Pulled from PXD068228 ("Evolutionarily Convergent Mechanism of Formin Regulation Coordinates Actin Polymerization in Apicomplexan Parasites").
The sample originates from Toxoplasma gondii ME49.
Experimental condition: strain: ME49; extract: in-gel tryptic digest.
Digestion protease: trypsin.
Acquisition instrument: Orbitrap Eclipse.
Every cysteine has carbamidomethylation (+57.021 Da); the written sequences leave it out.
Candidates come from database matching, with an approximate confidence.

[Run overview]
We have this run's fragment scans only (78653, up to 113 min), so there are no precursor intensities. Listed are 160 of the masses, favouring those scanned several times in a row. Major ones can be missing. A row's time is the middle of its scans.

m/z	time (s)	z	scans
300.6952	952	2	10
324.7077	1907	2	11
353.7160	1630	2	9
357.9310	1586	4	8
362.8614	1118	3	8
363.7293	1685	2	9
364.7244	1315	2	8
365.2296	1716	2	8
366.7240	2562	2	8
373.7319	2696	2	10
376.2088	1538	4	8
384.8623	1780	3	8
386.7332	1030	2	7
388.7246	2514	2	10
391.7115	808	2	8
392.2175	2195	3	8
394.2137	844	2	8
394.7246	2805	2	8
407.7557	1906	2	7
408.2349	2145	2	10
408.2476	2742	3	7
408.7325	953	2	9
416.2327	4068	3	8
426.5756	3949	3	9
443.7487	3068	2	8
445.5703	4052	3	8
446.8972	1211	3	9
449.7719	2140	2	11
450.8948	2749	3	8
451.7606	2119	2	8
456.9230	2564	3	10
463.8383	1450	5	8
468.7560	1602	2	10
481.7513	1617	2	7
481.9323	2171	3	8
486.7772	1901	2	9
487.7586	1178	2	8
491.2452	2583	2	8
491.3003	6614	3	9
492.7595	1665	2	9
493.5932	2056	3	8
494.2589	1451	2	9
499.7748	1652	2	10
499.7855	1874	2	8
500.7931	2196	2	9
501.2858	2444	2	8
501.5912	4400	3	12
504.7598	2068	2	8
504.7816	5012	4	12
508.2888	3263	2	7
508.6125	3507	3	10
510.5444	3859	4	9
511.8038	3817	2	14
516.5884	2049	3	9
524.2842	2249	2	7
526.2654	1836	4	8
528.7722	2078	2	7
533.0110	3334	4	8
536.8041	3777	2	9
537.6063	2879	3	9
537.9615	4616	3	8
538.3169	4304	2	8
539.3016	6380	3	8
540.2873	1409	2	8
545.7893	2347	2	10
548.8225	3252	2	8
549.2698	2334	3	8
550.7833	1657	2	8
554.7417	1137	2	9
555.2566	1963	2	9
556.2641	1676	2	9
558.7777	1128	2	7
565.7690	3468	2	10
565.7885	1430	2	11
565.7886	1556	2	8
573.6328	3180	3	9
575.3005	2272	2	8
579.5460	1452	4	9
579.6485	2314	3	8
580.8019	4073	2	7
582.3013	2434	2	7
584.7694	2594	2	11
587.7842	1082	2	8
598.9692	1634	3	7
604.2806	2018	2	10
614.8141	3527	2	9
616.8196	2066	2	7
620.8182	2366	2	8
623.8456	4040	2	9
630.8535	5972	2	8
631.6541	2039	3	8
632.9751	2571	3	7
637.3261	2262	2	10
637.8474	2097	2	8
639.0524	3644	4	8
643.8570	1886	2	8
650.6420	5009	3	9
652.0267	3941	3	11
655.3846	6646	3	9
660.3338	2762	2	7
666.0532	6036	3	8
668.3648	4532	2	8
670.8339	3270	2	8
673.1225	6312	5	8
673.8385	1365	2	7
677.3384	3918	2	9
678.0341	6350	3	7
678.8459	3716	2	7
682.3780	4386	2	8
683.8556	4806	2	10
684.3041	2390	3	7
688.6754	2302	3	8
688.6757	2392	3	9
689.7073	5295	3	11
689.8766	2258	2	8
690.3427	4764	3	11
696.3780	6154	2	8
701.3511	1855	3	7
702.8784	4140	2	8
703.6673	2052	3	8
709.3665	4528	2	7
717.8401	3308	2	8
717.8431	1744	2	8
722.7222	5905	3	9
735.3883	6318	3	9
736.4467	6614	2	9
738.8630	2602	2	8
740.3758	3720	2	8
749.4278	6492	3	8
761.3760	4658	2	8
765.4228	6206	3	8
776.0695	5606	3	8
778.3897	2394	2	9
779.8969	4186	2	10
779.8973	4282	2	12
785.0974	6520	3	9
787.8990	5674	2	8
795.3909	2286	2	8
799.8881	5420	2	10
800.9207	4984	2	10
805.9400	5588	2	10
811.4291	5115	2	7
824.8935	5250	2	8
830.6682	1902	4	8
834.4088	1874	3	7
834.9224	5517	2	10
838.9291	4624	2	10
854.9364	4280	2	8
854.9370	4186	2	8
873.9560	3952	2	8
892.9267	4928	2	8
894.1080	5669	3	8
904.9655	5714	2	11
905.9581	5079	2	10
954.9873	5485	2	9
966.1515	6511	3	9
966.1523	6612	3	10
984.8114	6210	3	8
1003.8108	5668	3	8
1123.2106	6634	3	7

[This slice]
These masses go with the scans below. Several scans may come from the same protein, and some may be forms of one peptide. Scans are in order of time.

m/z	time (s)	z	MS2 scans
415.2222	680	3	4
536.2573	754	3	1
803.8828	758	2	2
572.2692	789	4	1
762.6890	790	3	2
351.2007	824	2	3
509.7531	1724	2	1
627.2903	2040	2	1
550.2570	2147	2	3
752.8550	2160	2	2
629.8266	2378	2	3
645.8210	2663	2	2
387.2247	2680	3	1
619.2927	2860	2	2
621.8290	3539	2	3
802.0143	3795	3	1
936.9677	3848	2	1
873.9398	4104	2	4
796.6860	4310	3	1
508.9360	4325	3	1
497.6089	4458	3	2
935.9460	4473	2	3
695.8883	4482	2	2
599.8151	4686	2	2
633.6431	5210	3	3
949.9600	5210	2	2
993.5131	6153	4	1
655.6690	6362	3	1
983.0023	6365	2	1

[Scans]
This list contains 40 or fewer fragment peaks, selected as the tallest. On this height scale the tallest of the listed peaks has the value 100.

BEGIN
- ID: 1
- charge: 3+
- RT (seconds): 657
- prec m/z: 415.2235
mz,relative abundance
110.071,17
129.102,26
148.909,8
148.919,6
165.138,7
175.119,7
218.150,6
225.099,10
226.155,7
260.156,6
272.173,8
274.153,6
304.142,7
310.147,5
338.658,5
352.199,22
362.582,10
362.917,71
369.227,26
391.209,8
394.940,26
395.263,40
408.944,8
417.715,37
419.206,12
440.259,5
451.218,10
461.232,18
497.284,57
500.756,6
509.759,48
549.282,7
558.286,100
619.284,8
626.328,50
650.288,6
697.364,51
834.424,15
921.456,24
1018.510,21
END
Peak labels:
175.12	y1
272.17	y2
369.23	y3
440.26	y4
497.28	y5
626.33	y6
697.36	y7
834.42	y8
417.72	y8++
921.46	y9
461.23	y9++
1018.51	y10
509.76	y10++
558.29	y11++
226.16	b2
274.15	b5++
352.20	y3-NH3
500.76	y10-H2O++
549.28	y11-H2O++
225.10	internal SH
419.21	internal PPSH
619.28	internal PPSHAE
110.07	immonium H
Top hit: KPPSHAEGAPPR, firm

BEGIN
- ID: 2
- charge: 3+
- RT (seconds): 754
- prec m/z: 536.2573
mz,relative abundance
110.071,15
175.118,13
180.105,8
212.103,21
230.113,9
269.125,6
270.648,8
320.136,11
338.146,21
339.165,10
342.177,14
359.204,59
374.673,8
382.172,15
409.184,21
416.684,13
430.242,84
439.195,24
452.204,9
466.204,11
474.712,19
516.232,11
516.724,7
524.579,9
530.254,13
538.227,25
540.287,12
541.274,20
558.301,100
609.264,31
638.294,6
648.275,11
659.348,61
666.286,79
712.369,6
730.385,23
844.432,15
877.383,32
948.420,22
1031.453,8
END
Peak labels:
175.12	y1
359.20	y3
180.11	y3++
430.24	y4
558.30	y5
659.35	y6
730.39	y7
844.43	y8
338.15	b3
409.18	b4
538.23	b5
609.26	b6
666.29	b7
382.17	b8++
877.38	b9
439.20	b9++
948.42	b10
474.71	b10++
342.18	y3-NH3
540.29	y5-H2O
541.27	y5-NH3
270.65	y5-H2O++
712.37	y7-H2O
320.14	b3-H2O
648.28	b7-H2O
466.20	b10-NH3++
1031.45	b11-H2O
516.23	b11-H2O++
516.72	b11-NH3++
638.29	a7
530.25	p-H2O+++
212.10	internal PN
230.11	internal TQ
269.13	internal GPN
110.07	immonium H
Top hit: AEHAEAGPNATQAPSR, firm

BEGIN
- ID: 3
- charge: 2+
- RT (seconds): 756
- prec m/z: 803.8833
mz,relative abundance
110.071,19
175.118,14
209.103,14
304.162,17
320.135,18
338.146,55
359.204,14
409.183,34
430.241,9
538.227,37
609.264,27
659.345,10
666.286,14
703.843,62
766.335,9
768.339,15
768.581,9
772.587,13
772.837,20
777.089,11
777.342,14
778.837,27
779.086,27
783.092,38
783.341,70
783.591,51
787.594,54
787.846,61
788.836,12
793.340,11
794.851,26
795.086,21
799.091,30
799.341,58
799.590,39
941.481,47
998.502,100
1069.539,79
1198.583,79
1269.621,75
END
Same neutral mass as scan 2, at another charge and at about the same time. Recurring here: scan 2's b4, b5, b6, b7, y1, y3, y4 and y6.
Peak labels:
175.12	y1
359.20	y3
430.24	y4
659.35	y6
941.48	y9
998.50	y10
1069.54	y11
1198.58	y12
1269.62	y13
703.84	y14++
338.15	b3
409.18	b4
538.23	b5
609.26	b6
666.29	b7
320.14	b3-H2O
209.10	internal HA
110.07	immonium H
Top hit: AEHAEAGPNATQAPSR, firm

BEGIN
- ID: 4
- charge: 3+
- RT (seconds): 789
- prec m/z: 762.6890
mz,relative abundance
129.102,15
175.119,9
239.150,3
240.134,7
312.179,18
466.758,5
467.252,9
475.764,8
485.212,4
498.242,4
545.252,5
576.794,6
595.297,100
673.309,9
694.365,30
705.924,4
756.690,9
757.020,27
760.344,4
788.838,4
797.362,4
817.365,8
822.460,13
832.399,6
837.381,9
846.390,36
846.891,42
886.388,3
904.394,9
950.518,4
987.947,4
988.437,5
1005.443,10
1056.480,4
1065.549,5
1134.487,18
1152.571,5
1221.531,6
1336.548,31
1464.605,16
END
Peak labels:
175.12	y1
312.18	y2
498.24	y4
595.30	y5
694.37	y6
822.46	y7
950.52	y8
475.76	y8++
1065.55	y9
1152.57	y10
576.79	y10++
545.25	b4
673.31	b6
760.34	b7
817.37	b8
904.39	b9
1005.44	b10
1134.49	b11
1221.53	b12
1336.55	b13
1464.61	b14
846.39	b16++
987.95	b19++
1056.48	b20++
466.76	y8-H2O++
467.25	y8-NH3++
239.15	b2-NH3
886.39	b9-H2O
837.38	b16-H2O++
756.69	p-H2O+++
757.02	p-NH3+++
846.89	b16++ isotope
Top hit: RVCEGASGSTESDQKVPGEHR, firm

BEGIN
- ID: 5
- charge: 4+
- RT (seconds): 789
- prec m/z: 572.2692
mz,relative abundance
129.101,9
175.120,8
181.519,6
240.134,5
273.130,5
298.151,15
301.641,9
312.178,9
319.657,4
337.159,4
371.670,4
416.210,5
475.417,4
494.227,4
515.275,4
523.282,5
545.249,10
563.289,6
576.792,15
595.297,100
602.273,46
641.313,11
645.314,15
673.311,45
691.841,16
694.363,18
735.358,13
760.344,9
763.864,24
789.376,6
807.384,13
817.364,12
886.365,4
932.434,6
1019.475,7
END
Same neutral mass as scan 4, in a different charge state and at about the same time. The peaks in common include that scan's b6, b7, b8, y1, y2, y5, y6 and y10++.
Peak labels:
175.12	y1
312.18	y2
595.30	y5
298.15	y5++
694.36	y6
576.79	y10++
641.31	y11++
691.84	y12++
735.36	y13++
763.86	y14++
807.38	y15++
416.21	b3
545.25	b4
273.13	b4++
602.27	b5
301.64	b5++
673.31	b6
337.16	b6++
760.34	b7
817.36	b8
371.67	b7-H2O++
494.23	b10-H2O++
645.31	a6
Top hit: RVCEGASGSTESDQKVPGEHR, firm

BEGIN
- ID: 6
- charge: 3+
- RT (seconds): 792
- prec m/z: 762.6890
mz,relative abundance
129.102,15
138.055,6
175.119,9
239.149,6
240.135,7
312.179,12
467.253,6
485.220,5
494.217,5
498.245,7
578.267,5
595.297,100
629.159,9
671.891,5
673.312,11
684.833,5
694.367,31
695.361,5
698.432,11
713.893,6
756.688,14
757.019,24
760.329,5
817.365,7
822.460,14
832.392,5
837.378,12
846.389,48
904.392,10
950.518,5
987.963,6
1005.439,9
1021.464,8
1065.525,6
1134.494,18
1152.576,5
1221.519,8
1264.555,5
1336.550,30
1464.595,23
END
Same precursor as scan 4 and at about the same time. Recurring here: that scan's y1, y2, y4, y5, y6, y7, y8 and y10.
Peak labels:
175.12	y1
312.18	y2
498.25	y4
595.30	y5
694.37	y6
822.46	y7
950.52	y8
1152.58	y10
673.31	b6
817.37	b8
904.39	b9
1005.44	b10
1134.49	b11
1221.52	b12
1336.55	b13
1464.60	b14
846.39	b16++
578.27	y5-NH3
467.25	y8-NH3++
239.15	b2-NH3
494.22	b10-H2O++
837.38	b16-H2O++
756.69	p-H2O+++
757.02	p-NH3+++
Top hit: RVCEGASGSTESDQKVPGEHR, firm

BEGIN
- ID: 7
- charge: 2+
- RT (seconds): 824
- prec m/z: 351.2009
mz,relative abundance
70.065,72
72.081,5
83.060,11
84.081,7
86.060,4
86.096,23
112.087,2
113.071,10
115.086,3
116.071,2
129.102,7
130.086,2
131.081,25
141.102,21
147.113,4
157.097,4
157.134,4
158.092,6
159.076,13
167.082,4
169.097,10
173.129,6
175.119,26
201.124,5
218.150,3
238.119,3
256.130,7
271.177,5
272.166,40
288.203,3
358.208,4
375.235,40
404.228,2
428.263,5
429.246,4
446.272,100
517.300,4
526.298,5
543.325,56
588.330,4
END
Peak labels:
175.12	y1
288.20	y2
375.24	y3
446.27	y4
543.33	y5
272.17	y5++
159.08	b2
256.13	b3
158.09	y1-NH3
271.18	y2-NH3
358.21	y3-NH3
428.26	y4-H2O
429.25	y4-NH3
526.30	y5-NH3
238.12	b3-H2O
131.08	a2
141.10	internal PA-CO
169.10	internal PA
173.13	internal SL-CO
201.12	internal SL
70.07	immonium P
86.10	immonium L/I
112.09	immonium R-NH3
Top hit: ASPASLR, good; else SAPASLR, speculative
More than one sequence is compatible with the scan.

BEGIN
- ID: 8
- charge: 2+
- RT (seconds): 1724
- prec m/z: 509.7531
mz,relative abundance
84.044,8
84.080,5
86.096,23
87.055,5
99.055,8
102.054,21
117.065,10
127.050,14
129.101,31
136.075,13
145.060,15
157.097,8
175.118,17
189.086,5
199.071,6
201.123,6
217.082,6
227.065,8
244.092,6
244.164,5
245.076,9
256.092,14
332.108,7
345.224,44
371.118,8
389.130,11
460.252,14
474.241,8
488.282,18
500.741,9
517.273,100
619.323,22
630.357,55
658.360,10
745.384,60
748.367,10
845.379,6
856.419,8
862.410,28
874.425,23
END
Peak labels:
175.12	y1
488.28	y4
619.32	y5
748.37	y6
862.41	y7
157.10	b2
845.38	y7-NH3
129.10	a2
500.74	p-H2O++
84.04	immonium E-H2O
86.10	immonium L/I
87.06	immonium N
102.05	immonium E
Top hit: GVNEMAIER, firm

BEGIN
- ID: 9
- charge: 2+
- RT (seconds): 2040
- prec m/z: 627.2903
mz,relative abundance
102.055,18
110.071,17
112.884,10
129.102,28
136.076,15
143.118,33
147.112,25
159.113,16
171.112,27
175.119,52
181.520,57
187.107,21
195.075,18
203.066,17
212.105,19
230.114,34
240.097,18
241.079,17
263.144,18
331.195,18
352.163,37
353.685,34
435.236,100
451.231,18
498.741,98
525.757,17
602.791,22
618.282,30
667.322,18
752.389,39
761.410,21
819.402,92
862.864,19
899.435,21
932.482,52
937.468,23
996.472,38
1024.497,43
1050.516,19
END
Peak labels:
147.11	y1
752.39	y6
899.44	y7
996.47	y8
498.74	y8++
129.10	y1-H2O
932.48	y8-CH4SO
240.10	b2-H2O
241.08	b2-NH3
230.11	a2
618.28	p-H2O++
102.06	immonium E
136.08	immonium Y
Top hit: QEPM(ox)YEEALK, good

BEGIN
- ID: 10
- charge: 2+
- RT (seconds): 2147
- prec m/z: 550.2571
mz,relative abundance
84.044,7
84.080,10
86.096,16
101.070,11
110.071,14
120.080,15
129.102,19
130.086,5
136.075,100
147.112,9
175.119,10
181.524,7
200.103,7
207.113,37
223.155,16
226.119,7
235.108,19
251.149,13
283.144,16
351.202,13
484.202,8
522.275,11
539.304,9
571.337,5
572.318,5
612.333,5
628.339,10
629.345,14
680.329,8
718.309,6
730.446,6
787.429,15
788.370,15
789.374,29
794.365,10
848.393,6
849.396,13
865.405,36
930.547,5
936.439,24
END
Peak labels:
147.11	y1
351.20	y3
680.33	y6
794.37	y7
865.41	y8
936.44	y9
235.11	b2
129.10	y1-H2O
130.09	y1-NH3
207.11	a2
84.08	immonium K-NH3
120.08	immonium F
136.08	immonium Y
Top hit: YAANDDVFGK, firm

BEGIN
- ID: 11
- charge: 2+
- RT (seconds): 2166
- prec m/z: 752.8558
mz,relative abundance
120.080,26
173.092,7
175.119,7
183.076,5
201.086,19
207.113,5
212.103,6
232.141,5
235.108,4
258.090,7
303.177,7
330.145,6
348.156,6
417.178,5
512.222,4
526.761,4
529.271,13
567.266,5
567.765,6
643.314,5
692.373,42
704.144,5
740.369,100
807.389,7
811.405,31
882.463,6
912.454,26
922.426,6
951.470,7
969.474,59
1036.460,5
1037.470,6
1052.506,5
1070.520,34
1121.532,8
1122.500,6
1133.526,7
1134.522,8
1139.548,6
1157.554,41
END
Peak labels:
175.12	y1
232.14	y2
303.18	y3
529.27	y5
643.31	y6
740.37	y7
811.41	y8
912.45	y9
969.47	y10
1070.52	y11
1157.55	y12
201.09	b2
348.16	b3
951.47	y10-H2O
1052.51	y11-H2O
526.76	y11-H2O++
1139.55	y12-H2O
183.08	b2-H2O
330.15	b3-H2O
417.18	b4-H2O
173.09	a2
207.11	internal FS-CO
212.10	internal PN
235.11	internal FS
120.08	immonium F
Top hit: EAFSTGTAPNPEAGR, firm
Probable co-eluting peptide: VPCPQHSTTNPNDDPSFVSR (3+, m/z 752.34): y6 692.37, y8 922.43, b10 1122.50, y10 1133.53

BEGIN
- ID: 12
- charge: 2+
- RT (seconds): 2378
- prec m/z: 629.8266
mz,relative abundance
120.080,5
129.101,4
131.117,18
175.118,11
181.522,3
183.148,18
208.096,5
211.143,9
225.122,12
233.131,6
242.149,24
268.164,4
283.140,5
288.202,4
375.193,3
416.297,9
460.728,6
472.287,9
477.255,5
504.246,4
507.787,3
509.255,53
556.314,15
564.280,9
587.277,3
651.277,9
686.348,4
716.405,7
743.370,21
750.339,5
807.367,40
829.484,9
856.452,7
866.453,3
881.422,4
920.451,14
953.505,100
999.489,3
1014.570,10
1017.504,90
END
Peak labels:
175.12	y1
375.19	y3
504.25	y4
651.28	y5
750.34	y6
807.37	y7
920.45	y8
460.73	y8++
1017.50	y9
509.26	y9++
242.15	b2
587.28	y5-CH4SO
686.35	y6-CH4SO
743.37	y7-CH4SO
856.45	y8-CH4SO
953.51	y9-CH4SO
999.49	y9-H2O
477.26	y9-CH4SO++
564.28	y10-H2O++
225.12	b2-NH3
866.45	b8-H2O
183.15	internal PL-CO
211.14	internal PL
268.16	internal PLG
Top hit: IQPLGVM(ox)EAER, firm

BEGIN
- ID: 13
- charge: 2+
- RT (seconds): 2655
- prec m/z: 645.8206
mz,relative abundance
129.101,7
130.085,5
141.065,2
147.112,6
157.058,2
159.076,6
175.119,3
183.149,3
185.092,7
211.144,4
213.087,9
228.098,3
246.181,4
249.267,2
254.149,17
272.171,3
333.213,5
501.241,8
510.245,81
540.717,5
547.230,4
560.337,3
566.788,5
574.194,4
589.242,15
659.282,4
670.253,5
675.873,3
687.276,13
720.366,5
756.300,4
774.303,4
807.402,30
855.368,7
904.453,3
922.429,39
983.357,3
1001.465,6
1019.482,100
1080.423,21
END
Peak labels:
147.11	y1
246.18	y2
333.21	y3
560.34	y5
720.37	y6
807.40	y7
922.43	y8
1019.48	y9
510.25	y9++
566.79	y10++
159.08	b2
129.10	y1-H2O
130.09	y1-NH3
1001.47	y9-H2O
501.24	y9-H2O++
141.07	b2-H2O
254.15	b3-H2O
183.15	internal LP-CO
185.09	internal PD-CO
211.14	internal LP
213.09	internal PD
574.19	internal PDSCN
687.28	internal PDSCNL
Top hit: ASLPDSCNLSVK, firm

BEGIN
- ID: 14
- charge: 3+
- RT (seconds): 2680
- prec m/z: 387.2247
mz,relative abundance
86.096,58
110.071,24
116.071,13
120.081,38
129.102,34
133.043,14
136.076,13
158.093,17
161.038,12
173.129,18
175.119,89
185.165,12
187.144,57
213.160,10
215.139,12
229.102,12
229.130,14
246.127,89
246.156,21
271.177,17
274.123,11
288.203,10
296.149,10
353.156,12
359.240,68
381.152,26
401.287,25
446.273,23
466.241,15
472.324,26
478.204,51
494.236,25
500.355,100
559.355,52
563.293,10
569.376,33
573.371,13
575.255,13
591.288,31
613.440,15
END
Peak labels:
175.12	y1
246.16	y2
359.24	y3
472.32	y4
569.38	y5
381.15	b4
494.24	b5
591.29	b6
296.15	b6++
158.09	y1-NH3
229.13	y2-NH3
353.16	a4
466.24	a5
563.29	a6
86.10	immonium L/I
110.07	immonium H
Top hit: GGEHIPPLLAR, firm

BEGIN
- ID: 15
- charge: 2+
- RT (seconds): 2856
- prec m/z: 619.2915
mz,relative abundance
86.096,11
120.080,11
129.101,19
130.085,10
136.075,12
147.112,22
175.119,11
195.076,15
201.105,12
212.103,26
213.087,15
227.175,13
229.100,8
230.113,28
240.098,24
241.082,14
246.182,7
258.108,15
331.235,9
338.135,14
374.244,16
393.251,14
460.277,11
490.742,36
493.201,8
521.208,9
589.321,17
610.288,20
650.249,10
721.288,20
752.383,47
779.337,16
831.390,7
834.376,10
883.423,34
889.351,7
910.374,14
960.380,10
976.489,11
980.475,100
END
Compared with scan 9, the neutral mass is about 16.00 Da lighter. Recurring here: scan 9's y1 and y6. Shifted by that mass, divided by the ion's charge: that scan's y7 to 883.42, y8 to 980.48, y8++ to 490.74.
Peak labels:
147.11	y1
331.24	y3
460.28	y4
589.32	y5
752.38	y6
883.42	y7
980.48	y8
490.74	y8++
258.11	b2
129.10	y1-H2O
130.09	y1-NH3
240.10	b2-H2O
241.08	b2-NH3
338.14	b3-NH3
960.38	b8-H2O
230.11	a2
610.29	p-H2O++
201.11	internal PM-CO
229.10	internal PM
521.21	internal EPMY
650.25	internal PMYEE
721.29	internal PMYEEA
86.10	immonium L/I
136.08	immonium Y
Top hit: QEPMYEEALK, firm

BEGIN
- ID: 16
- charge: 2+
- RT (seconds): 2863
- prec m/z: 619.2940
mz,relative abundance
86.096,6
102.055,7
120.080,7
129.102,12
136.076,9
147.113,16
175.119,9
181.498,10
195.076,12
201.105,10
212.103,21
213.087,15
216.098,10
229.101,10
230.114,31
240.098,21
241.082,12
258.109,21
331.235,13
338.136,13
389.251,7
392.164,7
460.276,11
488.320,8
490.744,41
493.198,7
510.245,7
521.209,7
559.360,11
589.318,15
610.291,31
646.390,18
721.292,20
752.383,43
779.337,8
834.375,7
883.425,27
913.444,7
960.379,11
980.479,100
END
The same precursor as scan 15 and at about the same time. Shared peaks include scan 15's y1, y3, y4, y5, y6, y7, y8 and y8++.
Peak labels:
147.11	y1
331.24	y3
460.28	y4
589.32	y5
752.38	y6
883.43	y7
980.48	y8
490.74	y8++
258.11	b2
129.10	y1-H2O
240.10	b2-H2O
241.08	b2-NH3
338.14	b3-NH3
960.38	b8-H2O
230.11	a2
610.29	p-H2O++
201.11	internal PM-CO
229.10	internal PM
392.16	internal PMY
521.21	internal EPMY
721.29	internal PMYEEA
86.10	immonium L/I
102.06	immonium E
136.08	immonium Y
Top hit: QEPMYEEALK, firm

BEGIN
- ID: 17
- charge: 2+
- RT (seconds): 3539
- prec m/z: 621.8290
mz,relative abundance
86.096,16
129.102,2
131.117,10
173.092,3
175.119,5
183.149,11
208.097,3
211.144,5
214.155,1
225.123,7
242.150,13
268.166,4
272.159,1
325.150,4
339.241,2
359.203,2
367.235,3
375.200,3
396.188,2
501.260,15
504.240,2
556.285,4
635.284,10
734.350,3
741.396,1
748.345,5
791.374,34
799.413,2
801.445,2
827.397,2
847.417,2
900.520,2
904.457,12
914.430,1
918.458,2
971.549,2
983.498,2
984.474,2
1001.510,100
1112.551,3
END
Compared with scan 12, the neutral mass is about 16.00 Da lighter. Shared peaks include that scan's b2, y1, y3 and y4. Shifted by that mass: scan 12's y5 to 635.28, y6 to 734.35, y7 to 791.37, y8 to 904.46, y9 to 1001.51.
Peak labels:
175.12	y1
375.20	y3
504.24	y4
635.28	y5
734.35	y6
791.37	y7
396.19	y7++
904.46	y8
1001.51	y9
501.26	y9++
242.15	b2
983.50	y9-H2O
984.47	y9-NH3
1112.55	y10-NH3
556.29	y10-H2O++
225.12	b2-NH3
214.16	a2
183.15	internal PL-CO
211.14	internal PL
268.17	internal PLG
367.24	internal PLGV
86.10	immonium L/I
Top hit: IQPLGVMEAER, firm

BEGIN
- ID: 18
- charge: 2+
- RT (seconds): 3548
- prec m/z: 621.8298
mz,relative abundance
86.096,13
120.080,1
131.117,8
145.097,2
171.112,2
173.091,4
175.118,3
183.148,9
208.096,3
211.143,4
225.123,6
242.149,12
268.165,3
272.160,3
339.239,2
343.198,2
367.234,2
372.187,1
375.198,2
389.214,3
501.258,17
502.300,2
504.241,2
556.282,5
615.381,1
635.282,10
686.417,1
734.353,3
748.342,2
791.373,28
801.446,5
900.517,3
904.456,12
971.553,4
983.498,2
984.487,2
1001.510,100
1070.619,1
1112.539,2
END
The same precursor as scan 17 and at about the same time. Shared peaks include that scan's y3, y4, y5, y6, y7, y8, y9 and y9++.
Peak labels:
175.12	y1
375.20	y3
504.24	y4
635.28	y5
734.35	y6
791.37	y7
904.46	y8
1001.51	y9
501.26	y9++
242.15	b2
983.50	y9-H2O
984.49	y9-NH3
1112.54	y10-NH3
556.28	y10-H2O++
225.12	b2-NH3
171.11	internal LG
183.15	internal PL-CO
211.14	internal PL
268.17	internal PLG
367.23	internal PLGV
86.10	immonium L/I
Top hit: IQPLGVMEAER, firm

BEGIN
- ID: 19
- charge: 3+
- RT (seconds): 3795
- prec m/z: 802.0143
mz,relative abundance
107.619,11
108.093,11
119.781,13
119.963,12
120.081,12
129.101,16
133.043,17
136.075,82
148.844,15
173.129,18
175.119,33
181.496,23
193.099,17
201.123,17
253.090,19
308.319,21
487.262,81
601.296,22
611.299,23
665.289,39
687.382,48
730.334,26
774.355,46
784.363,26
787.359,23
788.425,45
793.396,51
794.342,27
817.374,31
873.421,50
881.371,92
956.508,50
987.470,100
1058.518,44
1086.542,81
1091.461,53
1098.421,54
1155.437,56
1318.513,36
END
Peak labels:
175.12	y1
665.29	y5
794.34	y6
881.37	y7
1098.42	y9
1155.44	y10
1318.51	y11
201.12	b2
611.30	b5
774.36	b6
873.42	b7
987.47	b9
1086.54	b10
601.30	y5-CH4SO
730.33	y6-CH4SO
817.37	y7-CH4SO
173.13	a2
133.04	immonium C(cam)
136.08	immonium Y
Top hit: VTSWHYVGGVYGGCSEDDM(ox)LR, firm

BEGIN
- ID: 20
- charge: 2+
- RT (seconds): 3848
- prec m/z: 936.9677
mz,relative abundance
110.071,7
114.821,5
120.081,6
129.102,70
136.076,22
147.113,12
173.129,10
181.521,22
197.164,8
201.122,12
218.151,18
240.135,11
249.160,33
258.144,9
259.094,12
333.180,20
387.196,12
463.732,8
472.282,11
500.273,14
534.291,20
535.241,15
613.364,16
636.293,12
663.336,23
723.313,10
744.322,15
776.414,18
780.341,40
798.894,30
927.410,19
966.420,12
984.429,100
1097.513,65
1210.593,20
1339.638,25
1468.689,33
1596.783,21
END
Peak labels:
147.11	y1
218.15	y2
333.18	y3
535.24	y5
636.29	y6
723.31	y7
780.34	y8
927.41	y9
984.43	y10
1097.51	y11
1210.59	y12
1339.64	y13
1468.69	y14
1596.78	y15
798.89	y15++
534.29	b4
663.34	b5
776.41	b6
129.10	y1-H2O
201.12	y2-NH3
966.42	y10-H2O
249.16	a2
240.14	internal KE-H2O
258.14	internal KE
259.09	internal EE
500.27	internal IKEE
120.08	immonium F
136.08	immonium Y
Top hit: YIKEEILGFGSTSDDAK, firm

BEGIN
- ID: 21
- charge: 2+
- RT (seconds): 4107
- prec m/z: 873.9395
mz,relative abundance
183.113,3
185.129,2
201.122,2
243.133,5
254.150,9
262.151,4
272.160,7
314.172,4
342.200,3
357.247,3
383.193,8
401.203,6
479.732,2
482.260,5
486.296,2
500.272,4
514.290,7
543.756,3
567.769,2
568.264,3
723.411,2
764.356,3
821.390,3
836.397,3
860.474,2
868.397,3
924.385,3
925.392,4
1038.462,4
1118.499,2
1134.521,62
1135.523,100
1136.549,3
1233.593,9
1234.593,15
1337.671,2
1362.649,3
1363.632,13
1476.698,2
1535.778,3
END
Peak labels:
262.15	y2
764.36	y7
924.39	y8
1134.52	y10
567.77	y10++
1233.59	y11
1362.65	y12
201.12	b2
272.16	b3
514.29	b5
183.11	b2-H2O
254.15	b3-H2O
486.30	a5
314.17	internal ALE
401.20	internal SALE
925.39	y8 isotope
Top hit: LSALEVPLCSSQAESR, firm

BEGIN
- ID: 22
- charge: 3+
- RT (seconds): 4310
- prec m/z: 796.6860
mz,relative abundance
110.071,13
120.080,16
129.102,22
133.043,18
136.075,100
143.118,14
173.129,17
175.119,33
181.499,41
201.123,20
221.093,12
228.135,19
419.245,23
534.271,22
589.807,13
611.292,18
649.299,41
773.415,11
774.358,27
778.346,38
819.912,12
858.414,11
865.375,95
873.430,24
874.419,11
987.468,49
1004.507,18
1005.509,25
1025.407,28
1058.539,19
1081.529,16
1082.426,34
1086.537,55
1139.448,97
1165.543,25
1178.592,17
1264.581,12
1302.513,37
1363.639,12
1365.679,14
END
Relative to scan 19, this peptide measures about 15.98 Da lighter. Shared peaks include scan 19's b2, b5, b6, b7, b9, b10 and y1. Moved by the same mass: that scan's y5 to 649.30, y6 to 778.35, y7 to 865.38, y9 to 1082.43, y10 to 1139.45.
Peak labels:
175.12	y1
419.25	y3
534.27	y4
649.30	y5
778.35	y6
865.38	y7
1025.41	y8
1082.43	y9
1139.45	y10
1302.51	y11
201.12	b2
611.29	b5
774.36	b6
873.43	b7
987.47	b9
1086.54	b10
1363.64	b13
173.13	a2
1058.54	a10
221.09	internal YG
110.07	immonium H
133.04	immonium C(cam)
136.08	immonium Y
Top hit: VTSWHYVGGVYGGCSEDDMLR, firm

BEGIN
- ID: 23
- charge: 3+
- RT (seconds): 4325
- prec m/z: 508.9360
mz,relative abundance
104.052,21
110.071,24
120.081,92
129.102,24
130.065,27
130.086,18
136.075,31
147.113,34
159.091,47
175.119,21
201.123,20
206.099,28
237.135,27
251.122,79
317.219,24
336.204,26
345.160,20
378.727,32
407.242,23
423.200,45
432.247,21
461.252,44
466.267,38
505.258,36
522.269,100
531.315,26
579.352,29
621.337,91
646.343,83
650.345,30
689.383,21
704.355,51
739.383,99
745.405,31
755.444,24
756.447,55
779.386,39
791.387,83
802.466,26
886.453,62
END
Peak labels:
147.11	y1
461.25	y4
704.36	y6
791.39	y7
423.20	b4
522.27	b5
621.34	b6
129.10	y1-H2O
130.09	y1-NH3
201.12	y2-NH3
886.45	y8-H2O
110.07	immonium H
159.09	immonium W
Top hit: VDHAVVISGWGWAK, firm
Probable co-eluting peptide: VHVAWGEVDVDGLK (3+, m/z 508.60): b2 237.14, y3 317.22, b3 336.20, b4 407.24, y4 432.25, y5 531.32, y6 646.34, b6 650.35, b7 779.39

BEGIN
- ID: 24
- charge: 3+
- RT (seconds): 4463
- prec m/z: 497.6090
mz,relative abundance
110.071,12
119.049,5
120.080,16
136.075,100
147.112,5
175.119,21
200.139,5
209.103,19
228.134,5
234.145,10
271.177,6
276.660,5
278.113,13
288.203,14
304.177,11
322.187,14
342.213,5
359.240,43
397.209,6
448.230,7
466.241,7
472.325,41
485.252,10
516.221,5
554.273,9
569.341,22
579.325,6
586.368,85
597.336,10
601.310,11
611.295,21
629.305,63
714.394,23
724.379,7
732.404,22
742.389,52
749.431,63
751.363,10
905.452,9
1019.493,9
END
Peak labels:
175.12	y1
288.20	y2
359.24	y3
472.33	y4
586.37	y5
749.43	y6
209.10	b2
322.19	b3
485.25	b4
629.31	b6
742.39	b7
905.45	b8
1019.49	b9
271.18	y2-NH3
342.21	y3-NH3
569.34	y5-NH3
732.40	y6-NH3
304.18	b3-H2O
554.27	b5-H2O
611.30	b6-H2O
724.38	b7-H2O
601.31	a6
714.39	a7
200.14	internal NL-CO
228.13	internal NL
278.11	internal YN
110.07	immonium H
136.08	immonium Y
Top hit: HALYSGLYNLALR, firm

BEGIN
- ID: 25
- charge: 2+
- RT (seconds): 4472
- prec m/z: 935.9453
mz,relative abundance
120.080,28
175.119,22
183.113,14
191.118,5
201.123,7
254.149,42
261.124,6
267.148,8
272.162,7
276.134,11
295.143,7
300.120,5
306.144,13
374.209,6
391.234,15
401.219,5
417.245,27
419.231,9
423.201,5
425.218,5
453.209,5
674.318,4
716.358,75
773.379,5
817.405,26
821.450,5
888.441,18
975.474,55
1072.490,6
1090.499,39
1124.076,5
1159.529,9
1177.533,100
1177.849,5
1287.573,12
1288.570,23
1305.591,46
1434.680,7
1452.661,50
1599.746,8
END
Peak labels:
175.12	y1
417.25	y3
716.36	y6
817.41	y7
888.44	y8
975.47	y9
1090.50	y10
1177.53	y11
1305.59	y12
1452.66	y13
201.12	b2
272.16	b3
419.23	b4
1072.49	y10-H2O
1159.53	y11-H2O
1287.57	y12-H2O
1288.57	y12-NH3
183.11	b2-H2O
254.15	b3-H2O
401.22	b4-H2O
391.23	a4
267.15	internal FF-CO
276.13	internal FQ
295.14	internal FF
300.12	internal PSD
306.14	internal SAF
423.20	internal FFQ
120.08	immonium F
Top hit: LSAFFQSDSATPSDLER, firm

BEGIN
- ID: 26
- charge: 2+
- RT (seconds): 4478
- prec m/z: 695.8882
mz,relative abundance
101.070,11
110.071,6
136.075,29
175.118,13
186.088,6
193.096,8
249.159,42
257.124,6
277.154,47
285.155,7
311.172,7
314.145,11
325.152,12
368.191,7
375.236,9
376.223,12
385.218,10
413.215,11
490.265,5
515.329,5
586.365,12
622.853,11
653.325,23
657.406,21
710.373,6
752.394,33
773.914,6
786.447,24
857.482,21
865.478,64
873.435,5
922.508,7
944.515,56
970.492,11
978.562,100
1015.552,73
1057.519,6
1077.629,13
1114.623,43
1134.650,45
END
Peak labels:
175.12	y1
515.33	y4
586.37	y5
657.41	y6
786.45	y7
857.48	y8
944.52	y9
1015.55	y10
1114.62	y11
277.15	b2
376.22	b3
249.16	a2
186.09	internal AN
257.12	internal AAN
136.08	immonium Y
Top hit: YLVASAEAANILR, firm

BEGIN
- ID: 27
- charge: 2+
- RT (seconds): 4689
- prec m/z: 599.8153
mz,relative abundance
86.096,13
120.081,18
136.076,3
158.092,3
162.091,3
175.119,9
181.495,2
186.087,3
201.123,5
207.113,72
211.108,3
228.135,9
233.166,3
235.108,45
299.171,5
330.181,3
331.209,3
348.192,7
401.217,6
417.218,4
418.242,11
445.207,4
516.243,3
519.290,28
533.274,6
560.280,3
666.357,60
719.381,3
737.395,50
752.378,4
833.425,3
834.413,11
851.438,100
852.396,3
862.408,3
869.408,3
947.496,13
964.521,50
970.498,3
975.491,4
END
Peak labels:
175.12	y1
331.21	y3
418.24	y4
519.29	y5
666.36	y6
737.40	y7
851.44	y8
964.52	y9
235.11	b2
348.19	b3
533.27	b5
158.09	y1-NH3
401.22	y4-NH3
719.38	y7-H2O
833.43	y8-H2O
834.41	y8-NH3
417.22	y8-H2O++
947.50	y9-NH3
330.18	b3-H2O
445.21	b4-NH3
516.24	b5-NH3
207.11	a2
186.09	internal NA
228.14	internal LN
299.17	internal LNA
86.10	immonium L/I
120.08	immonium F
Top hit: SFLNAFTSGVR, firm

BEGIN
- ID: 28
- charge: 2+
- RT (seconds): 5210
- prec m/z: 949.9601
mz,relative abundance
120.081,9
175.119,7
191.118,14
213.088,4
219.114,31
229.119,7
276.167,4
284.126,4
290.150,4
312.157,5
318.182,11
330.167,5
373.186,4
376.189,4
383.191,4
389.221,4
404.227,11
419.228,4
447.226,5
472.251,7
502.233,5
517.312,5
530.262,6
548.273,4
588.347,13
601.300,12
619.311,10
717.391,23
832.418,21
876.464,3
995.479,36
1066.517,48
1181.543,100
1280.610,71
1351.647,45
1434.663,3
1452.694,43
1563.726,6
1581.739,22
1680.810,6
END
Peak labels:
175.12	y1
276.17	y2
404.23	y3
517.31	y4
588.35	y5
717.39	y6
832.42	y7
995.48	y8
1066.52	y9
1181.54	y10
1280.61	y11
1351.65	y12
1452.69	y13
1581.74	y14
1680.81	y15
219.11	b2
318.18	b3
447.23	b4
548.27	b5
619.31	b6
1563.73	y14-H2O
530.26	b5-H2O
601.30	b6-H2O
191.12	a2
419.23	a4
229.12	internal VE
312.16	internal VET-H2O
330.17	internal VET
376.19	internal FVE
120.08	immonium F
Top hit: AFVETAVDAYDEAIQTR, firm

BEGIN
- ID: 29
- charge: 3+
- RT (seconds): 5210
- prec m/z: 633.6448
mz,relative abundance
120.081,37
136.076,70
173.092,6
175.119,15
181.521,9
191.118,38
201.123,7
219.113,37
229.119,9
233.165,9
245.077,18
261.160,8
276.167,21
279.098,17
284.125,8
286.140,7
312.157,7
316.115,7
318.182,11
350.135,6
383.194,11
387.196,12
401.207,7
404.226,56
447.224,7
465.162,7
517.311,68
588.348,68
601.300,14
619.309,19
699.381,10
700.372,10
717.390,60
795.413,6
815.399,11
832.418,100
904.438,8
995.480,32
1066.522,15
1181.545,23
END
Same neutral mass as scan 28, in a different charge state and at about the same time. The peaks in common include scan 28's y3, y4, y5, y6, y7, y8, y9 and y10.
Peak labels:
175.12	y1
276.17	y2
404.23	y3
517.31	y4
588.35	y5
717.39	y6
832.42	y7
995.48	y8
1066.52	y9
1181.55	y10
219.11	b2
318.18	b3
447.22	b4
619.31	b6
904.44	b9
387.20	y3-NH3
699.38	y6-H2O
601.30	b6-H2O
700.37	b7-H2O
815.40	b8-H2O
191.12	a2
173.09	internal TA
201.12	internal VE-CO
229.12	internal VE
245.08	internal DE
279.10	internal YD
286.14	internal AVD
316.12	internal DEA
350.14	internal DAY
401.21	internal VETA
465.16	internal DAYD
120.08	immonium F
136.08	immonium Y
Top hit: AFVETAVDAYDEAIQTR, firm

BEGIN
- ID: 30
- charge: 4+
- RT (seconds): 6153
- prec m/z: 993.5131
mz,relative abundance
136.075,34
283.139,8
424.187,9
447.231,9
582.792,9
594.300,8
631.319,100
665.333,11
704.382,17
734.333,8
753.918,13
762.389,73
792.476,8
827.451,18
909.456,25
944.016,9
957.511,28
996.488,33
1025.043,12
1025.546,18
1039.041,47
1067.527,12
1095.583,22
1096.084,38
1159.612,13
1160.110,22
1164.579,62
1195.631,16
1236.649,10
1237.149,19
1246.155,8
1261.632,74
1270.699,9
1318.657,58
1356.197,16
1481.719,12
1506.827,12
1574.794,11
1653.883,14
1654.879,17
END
Peak labels:
447.23	y4
594.30	y5
665.33	y6
762.39	y7
909.46	y8
996.49	y9
1067.53	y10
1164.58	y11
582.79	y11++
1261.63	y12
631.32	y12++
1318.66	y13
1481.72	y14
734.33	b8
1270.70	b13
704.38	b14++
1506.83	b15
753.92	b15++
1653.88	b16
827.45	b16++
957.51	b18++
1039.04	b19++
1095.58	b20++
1159.61	b21++
1236.65	b23-H2O++
1237.15	b23-NH3++
424.19	internal PYY
136.08	immonium Y
1096.08	b20++ isotope
1160.11	b21++ isotope
1654.88	b16 isotope
Top hit: NSSTSSAVKPVVLHVFPYYLQATYGPPASFPAFSANR, firm

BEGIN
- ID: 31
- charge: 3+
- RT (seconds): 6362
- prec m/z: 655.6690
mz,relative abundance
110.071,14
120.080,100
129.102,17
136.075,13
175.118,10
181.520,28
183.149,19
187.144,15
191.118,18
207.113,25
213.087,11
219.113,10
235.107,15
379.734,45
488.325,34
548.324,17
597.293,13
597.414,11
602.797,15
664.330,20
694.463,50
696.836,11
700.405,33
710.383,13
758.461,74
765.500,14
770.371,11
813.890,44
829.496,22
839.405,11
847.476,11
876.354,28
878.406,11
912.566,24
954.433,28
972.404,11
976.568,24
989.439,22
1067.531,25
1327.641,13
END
Peak labels:
175.12	y1
548.32	y4
758.46	y6
379.73	y6++
829.50	y7
976.57	y8
876.35	b8
989.44	b9
597.41	y5-CH4SO
694.46	y6-CH4SO
765.50	y7-CH4SO
912.57	y8-CH4SO
972.40	b9-NH3
187.14	a2
120.08	immonium F
Top hit: TLGSCNNELFAPLLM(ox)LR, good

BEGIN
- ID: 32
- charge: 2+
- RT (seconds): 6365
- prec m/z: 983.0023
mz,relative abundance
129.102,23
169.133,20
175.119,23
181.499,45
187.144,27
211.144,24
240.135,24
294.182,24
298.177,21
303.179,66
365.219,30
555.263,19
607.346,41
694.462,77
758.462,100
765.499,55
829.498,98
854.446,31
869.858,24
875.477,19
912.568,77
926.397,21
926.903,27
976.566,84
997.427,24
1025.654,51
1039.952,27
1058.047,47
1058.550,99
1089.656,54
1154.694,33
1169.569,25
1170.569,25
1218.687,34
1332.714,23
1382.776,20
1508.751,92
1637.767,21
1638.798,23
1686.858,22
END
Same neutral mass as scan 31, at another charge and at about the same time. Recurring here: that scan's y1, y6, y7 and y8.
Peak labels:
175.12	y1
758.46	y6
829.50	y7
976.57	y8
1089.66	y9
1218.69	y10
694.46	y6-CH4SO
765.50	y7-CH4SO
912.57	y8-CH4SO
1025.65	y9-CH4SO
1154.69	y10-CH4SO
1382.78	y12-CH4SO
1686.86	y15-CH4SO
187.14	a2
Top hit: TLGSCNNELFAPLLM(ox)LR, good

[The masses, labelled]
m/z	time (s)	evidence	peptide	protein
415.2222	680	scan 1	KPPSHAEGAPPR	Peptidase, M28 family protein (S8F0T7)
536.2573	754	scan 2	AEHAEAGPNATQAPSR	Peptidase, M28 family protein (S8F0T7)
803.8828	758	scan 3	AEHAEAGPNATQAPSR	Peptidase, M28 family protein (S8F0T7)
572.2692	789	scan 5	RVCEGASGSTESDQKVPGEHR	Peptidase, M28 family protein (S8F0T7)
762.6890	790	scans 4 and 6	RVCEGASGSTESDQKVPGEHR	Peptidase, M28 family protein (S8F0T7)
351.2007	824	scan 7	ASPASLR	Peptidase, M28 family protein (S8F0T7)
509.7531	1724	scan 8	GVNEMAIER	CPC2
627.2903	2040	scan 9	QEPM(ox)YEEALK	Peptidase, M28 family protein (S8F0T7)
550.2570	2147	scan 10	YAANDDVFGK	CPC2
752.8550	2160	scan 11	EAFSTGTAPNPEAGR	Peptidase, M28 family protein (S8F0T7)
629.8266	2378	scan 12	IQPLGVM(ox)EAER	Peptidase, M28 family protein (S8F0T7)
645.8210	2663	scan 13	ASLPDSCNLSVK	CPC2
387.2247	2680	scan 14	GGEHIPPLLAR	CPC2
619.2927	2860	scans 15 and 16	QEPMYEEALK	Peptidase, M28 family protein (S8F0T7)
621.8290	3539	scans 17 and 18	IQPLGVMEAER	Peptidase, M28 family protein (S8F0T7)
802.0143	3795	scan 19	VTSWHYVGGVYGGCSEDDM(ox)LR	CPC2
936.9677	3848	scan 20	YIKEEILGFGSTSDDAK	Peptidase, M28 family protein (S8F0T7)
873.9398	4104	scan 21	LSALEVPLCSSQAESR	Peptidase, M28 family protein (S8F0T7)
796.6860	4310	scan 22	VTSWHYVGGVYGGCSEDDMLR	CPC2
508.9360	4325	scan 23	VDHAVVISGWGWAK	CPC2
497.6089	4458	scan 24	HALYSGLYNLALR	Peptidase, M28 family protein (S8F0T7)
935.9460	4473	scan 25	LSAFFQSDSATPSDLER	Peptidase, M28 family protein (S8F0T7)
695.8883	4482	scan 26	YLVASAEAANILR	Peptidase, M28 family protein (S8F0T7)
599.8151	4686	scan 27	SFLNAFTSGVR	Peptidase, M28 family protein (S8F0T7)
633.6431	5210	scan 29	AFVETAVDAYDEAIQTR	Peptidase, M28 family protein (S8F0T7)
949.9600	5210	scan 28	AFVETAVDAYDEAIQTR	Peptidase, M28 family protein (S8F0T7)
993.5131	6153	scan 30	NSSTSSAVKPVVLHVFPYYLQATYGPPASFPAFSANR	Peptidase, M28 family protein (S8F0T7)
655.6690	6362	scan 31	TLGSCNNELFAPLLM(ox)LR	Peptidase, M28 family protein (S8F0T7)
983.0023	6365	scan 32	TLGSCNNELFAPLLM(ox)LR	Peptidase, M28 family protein (S8F0T7)

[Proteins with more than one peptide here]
- Scans 1, 2, 3, 4, 5, 6, 7, 9, 11, 12, 15, 16, 17, 18, 20, 21, 24, 25, 26, 27, 28, 29, 30, 31 and 32: 16 peptides of Peptidase, M28 family protein (TGME49_225850, S8F0T7). These scans cover residues 23-38, 92-136, 141-204, 242-278, 299-339, 385-397, 401-410 and 435-458 of its 1555 residues.
- Scans 8, 10, 13, 14, 19, 22 and 23: 6 peptides of Dipeptidyl peptidase 1 (CPC2, A0A125YLA1). These scans cover residues 406-415, 498-530, 575-588, 618-626 and 638-648 of its 753 residues.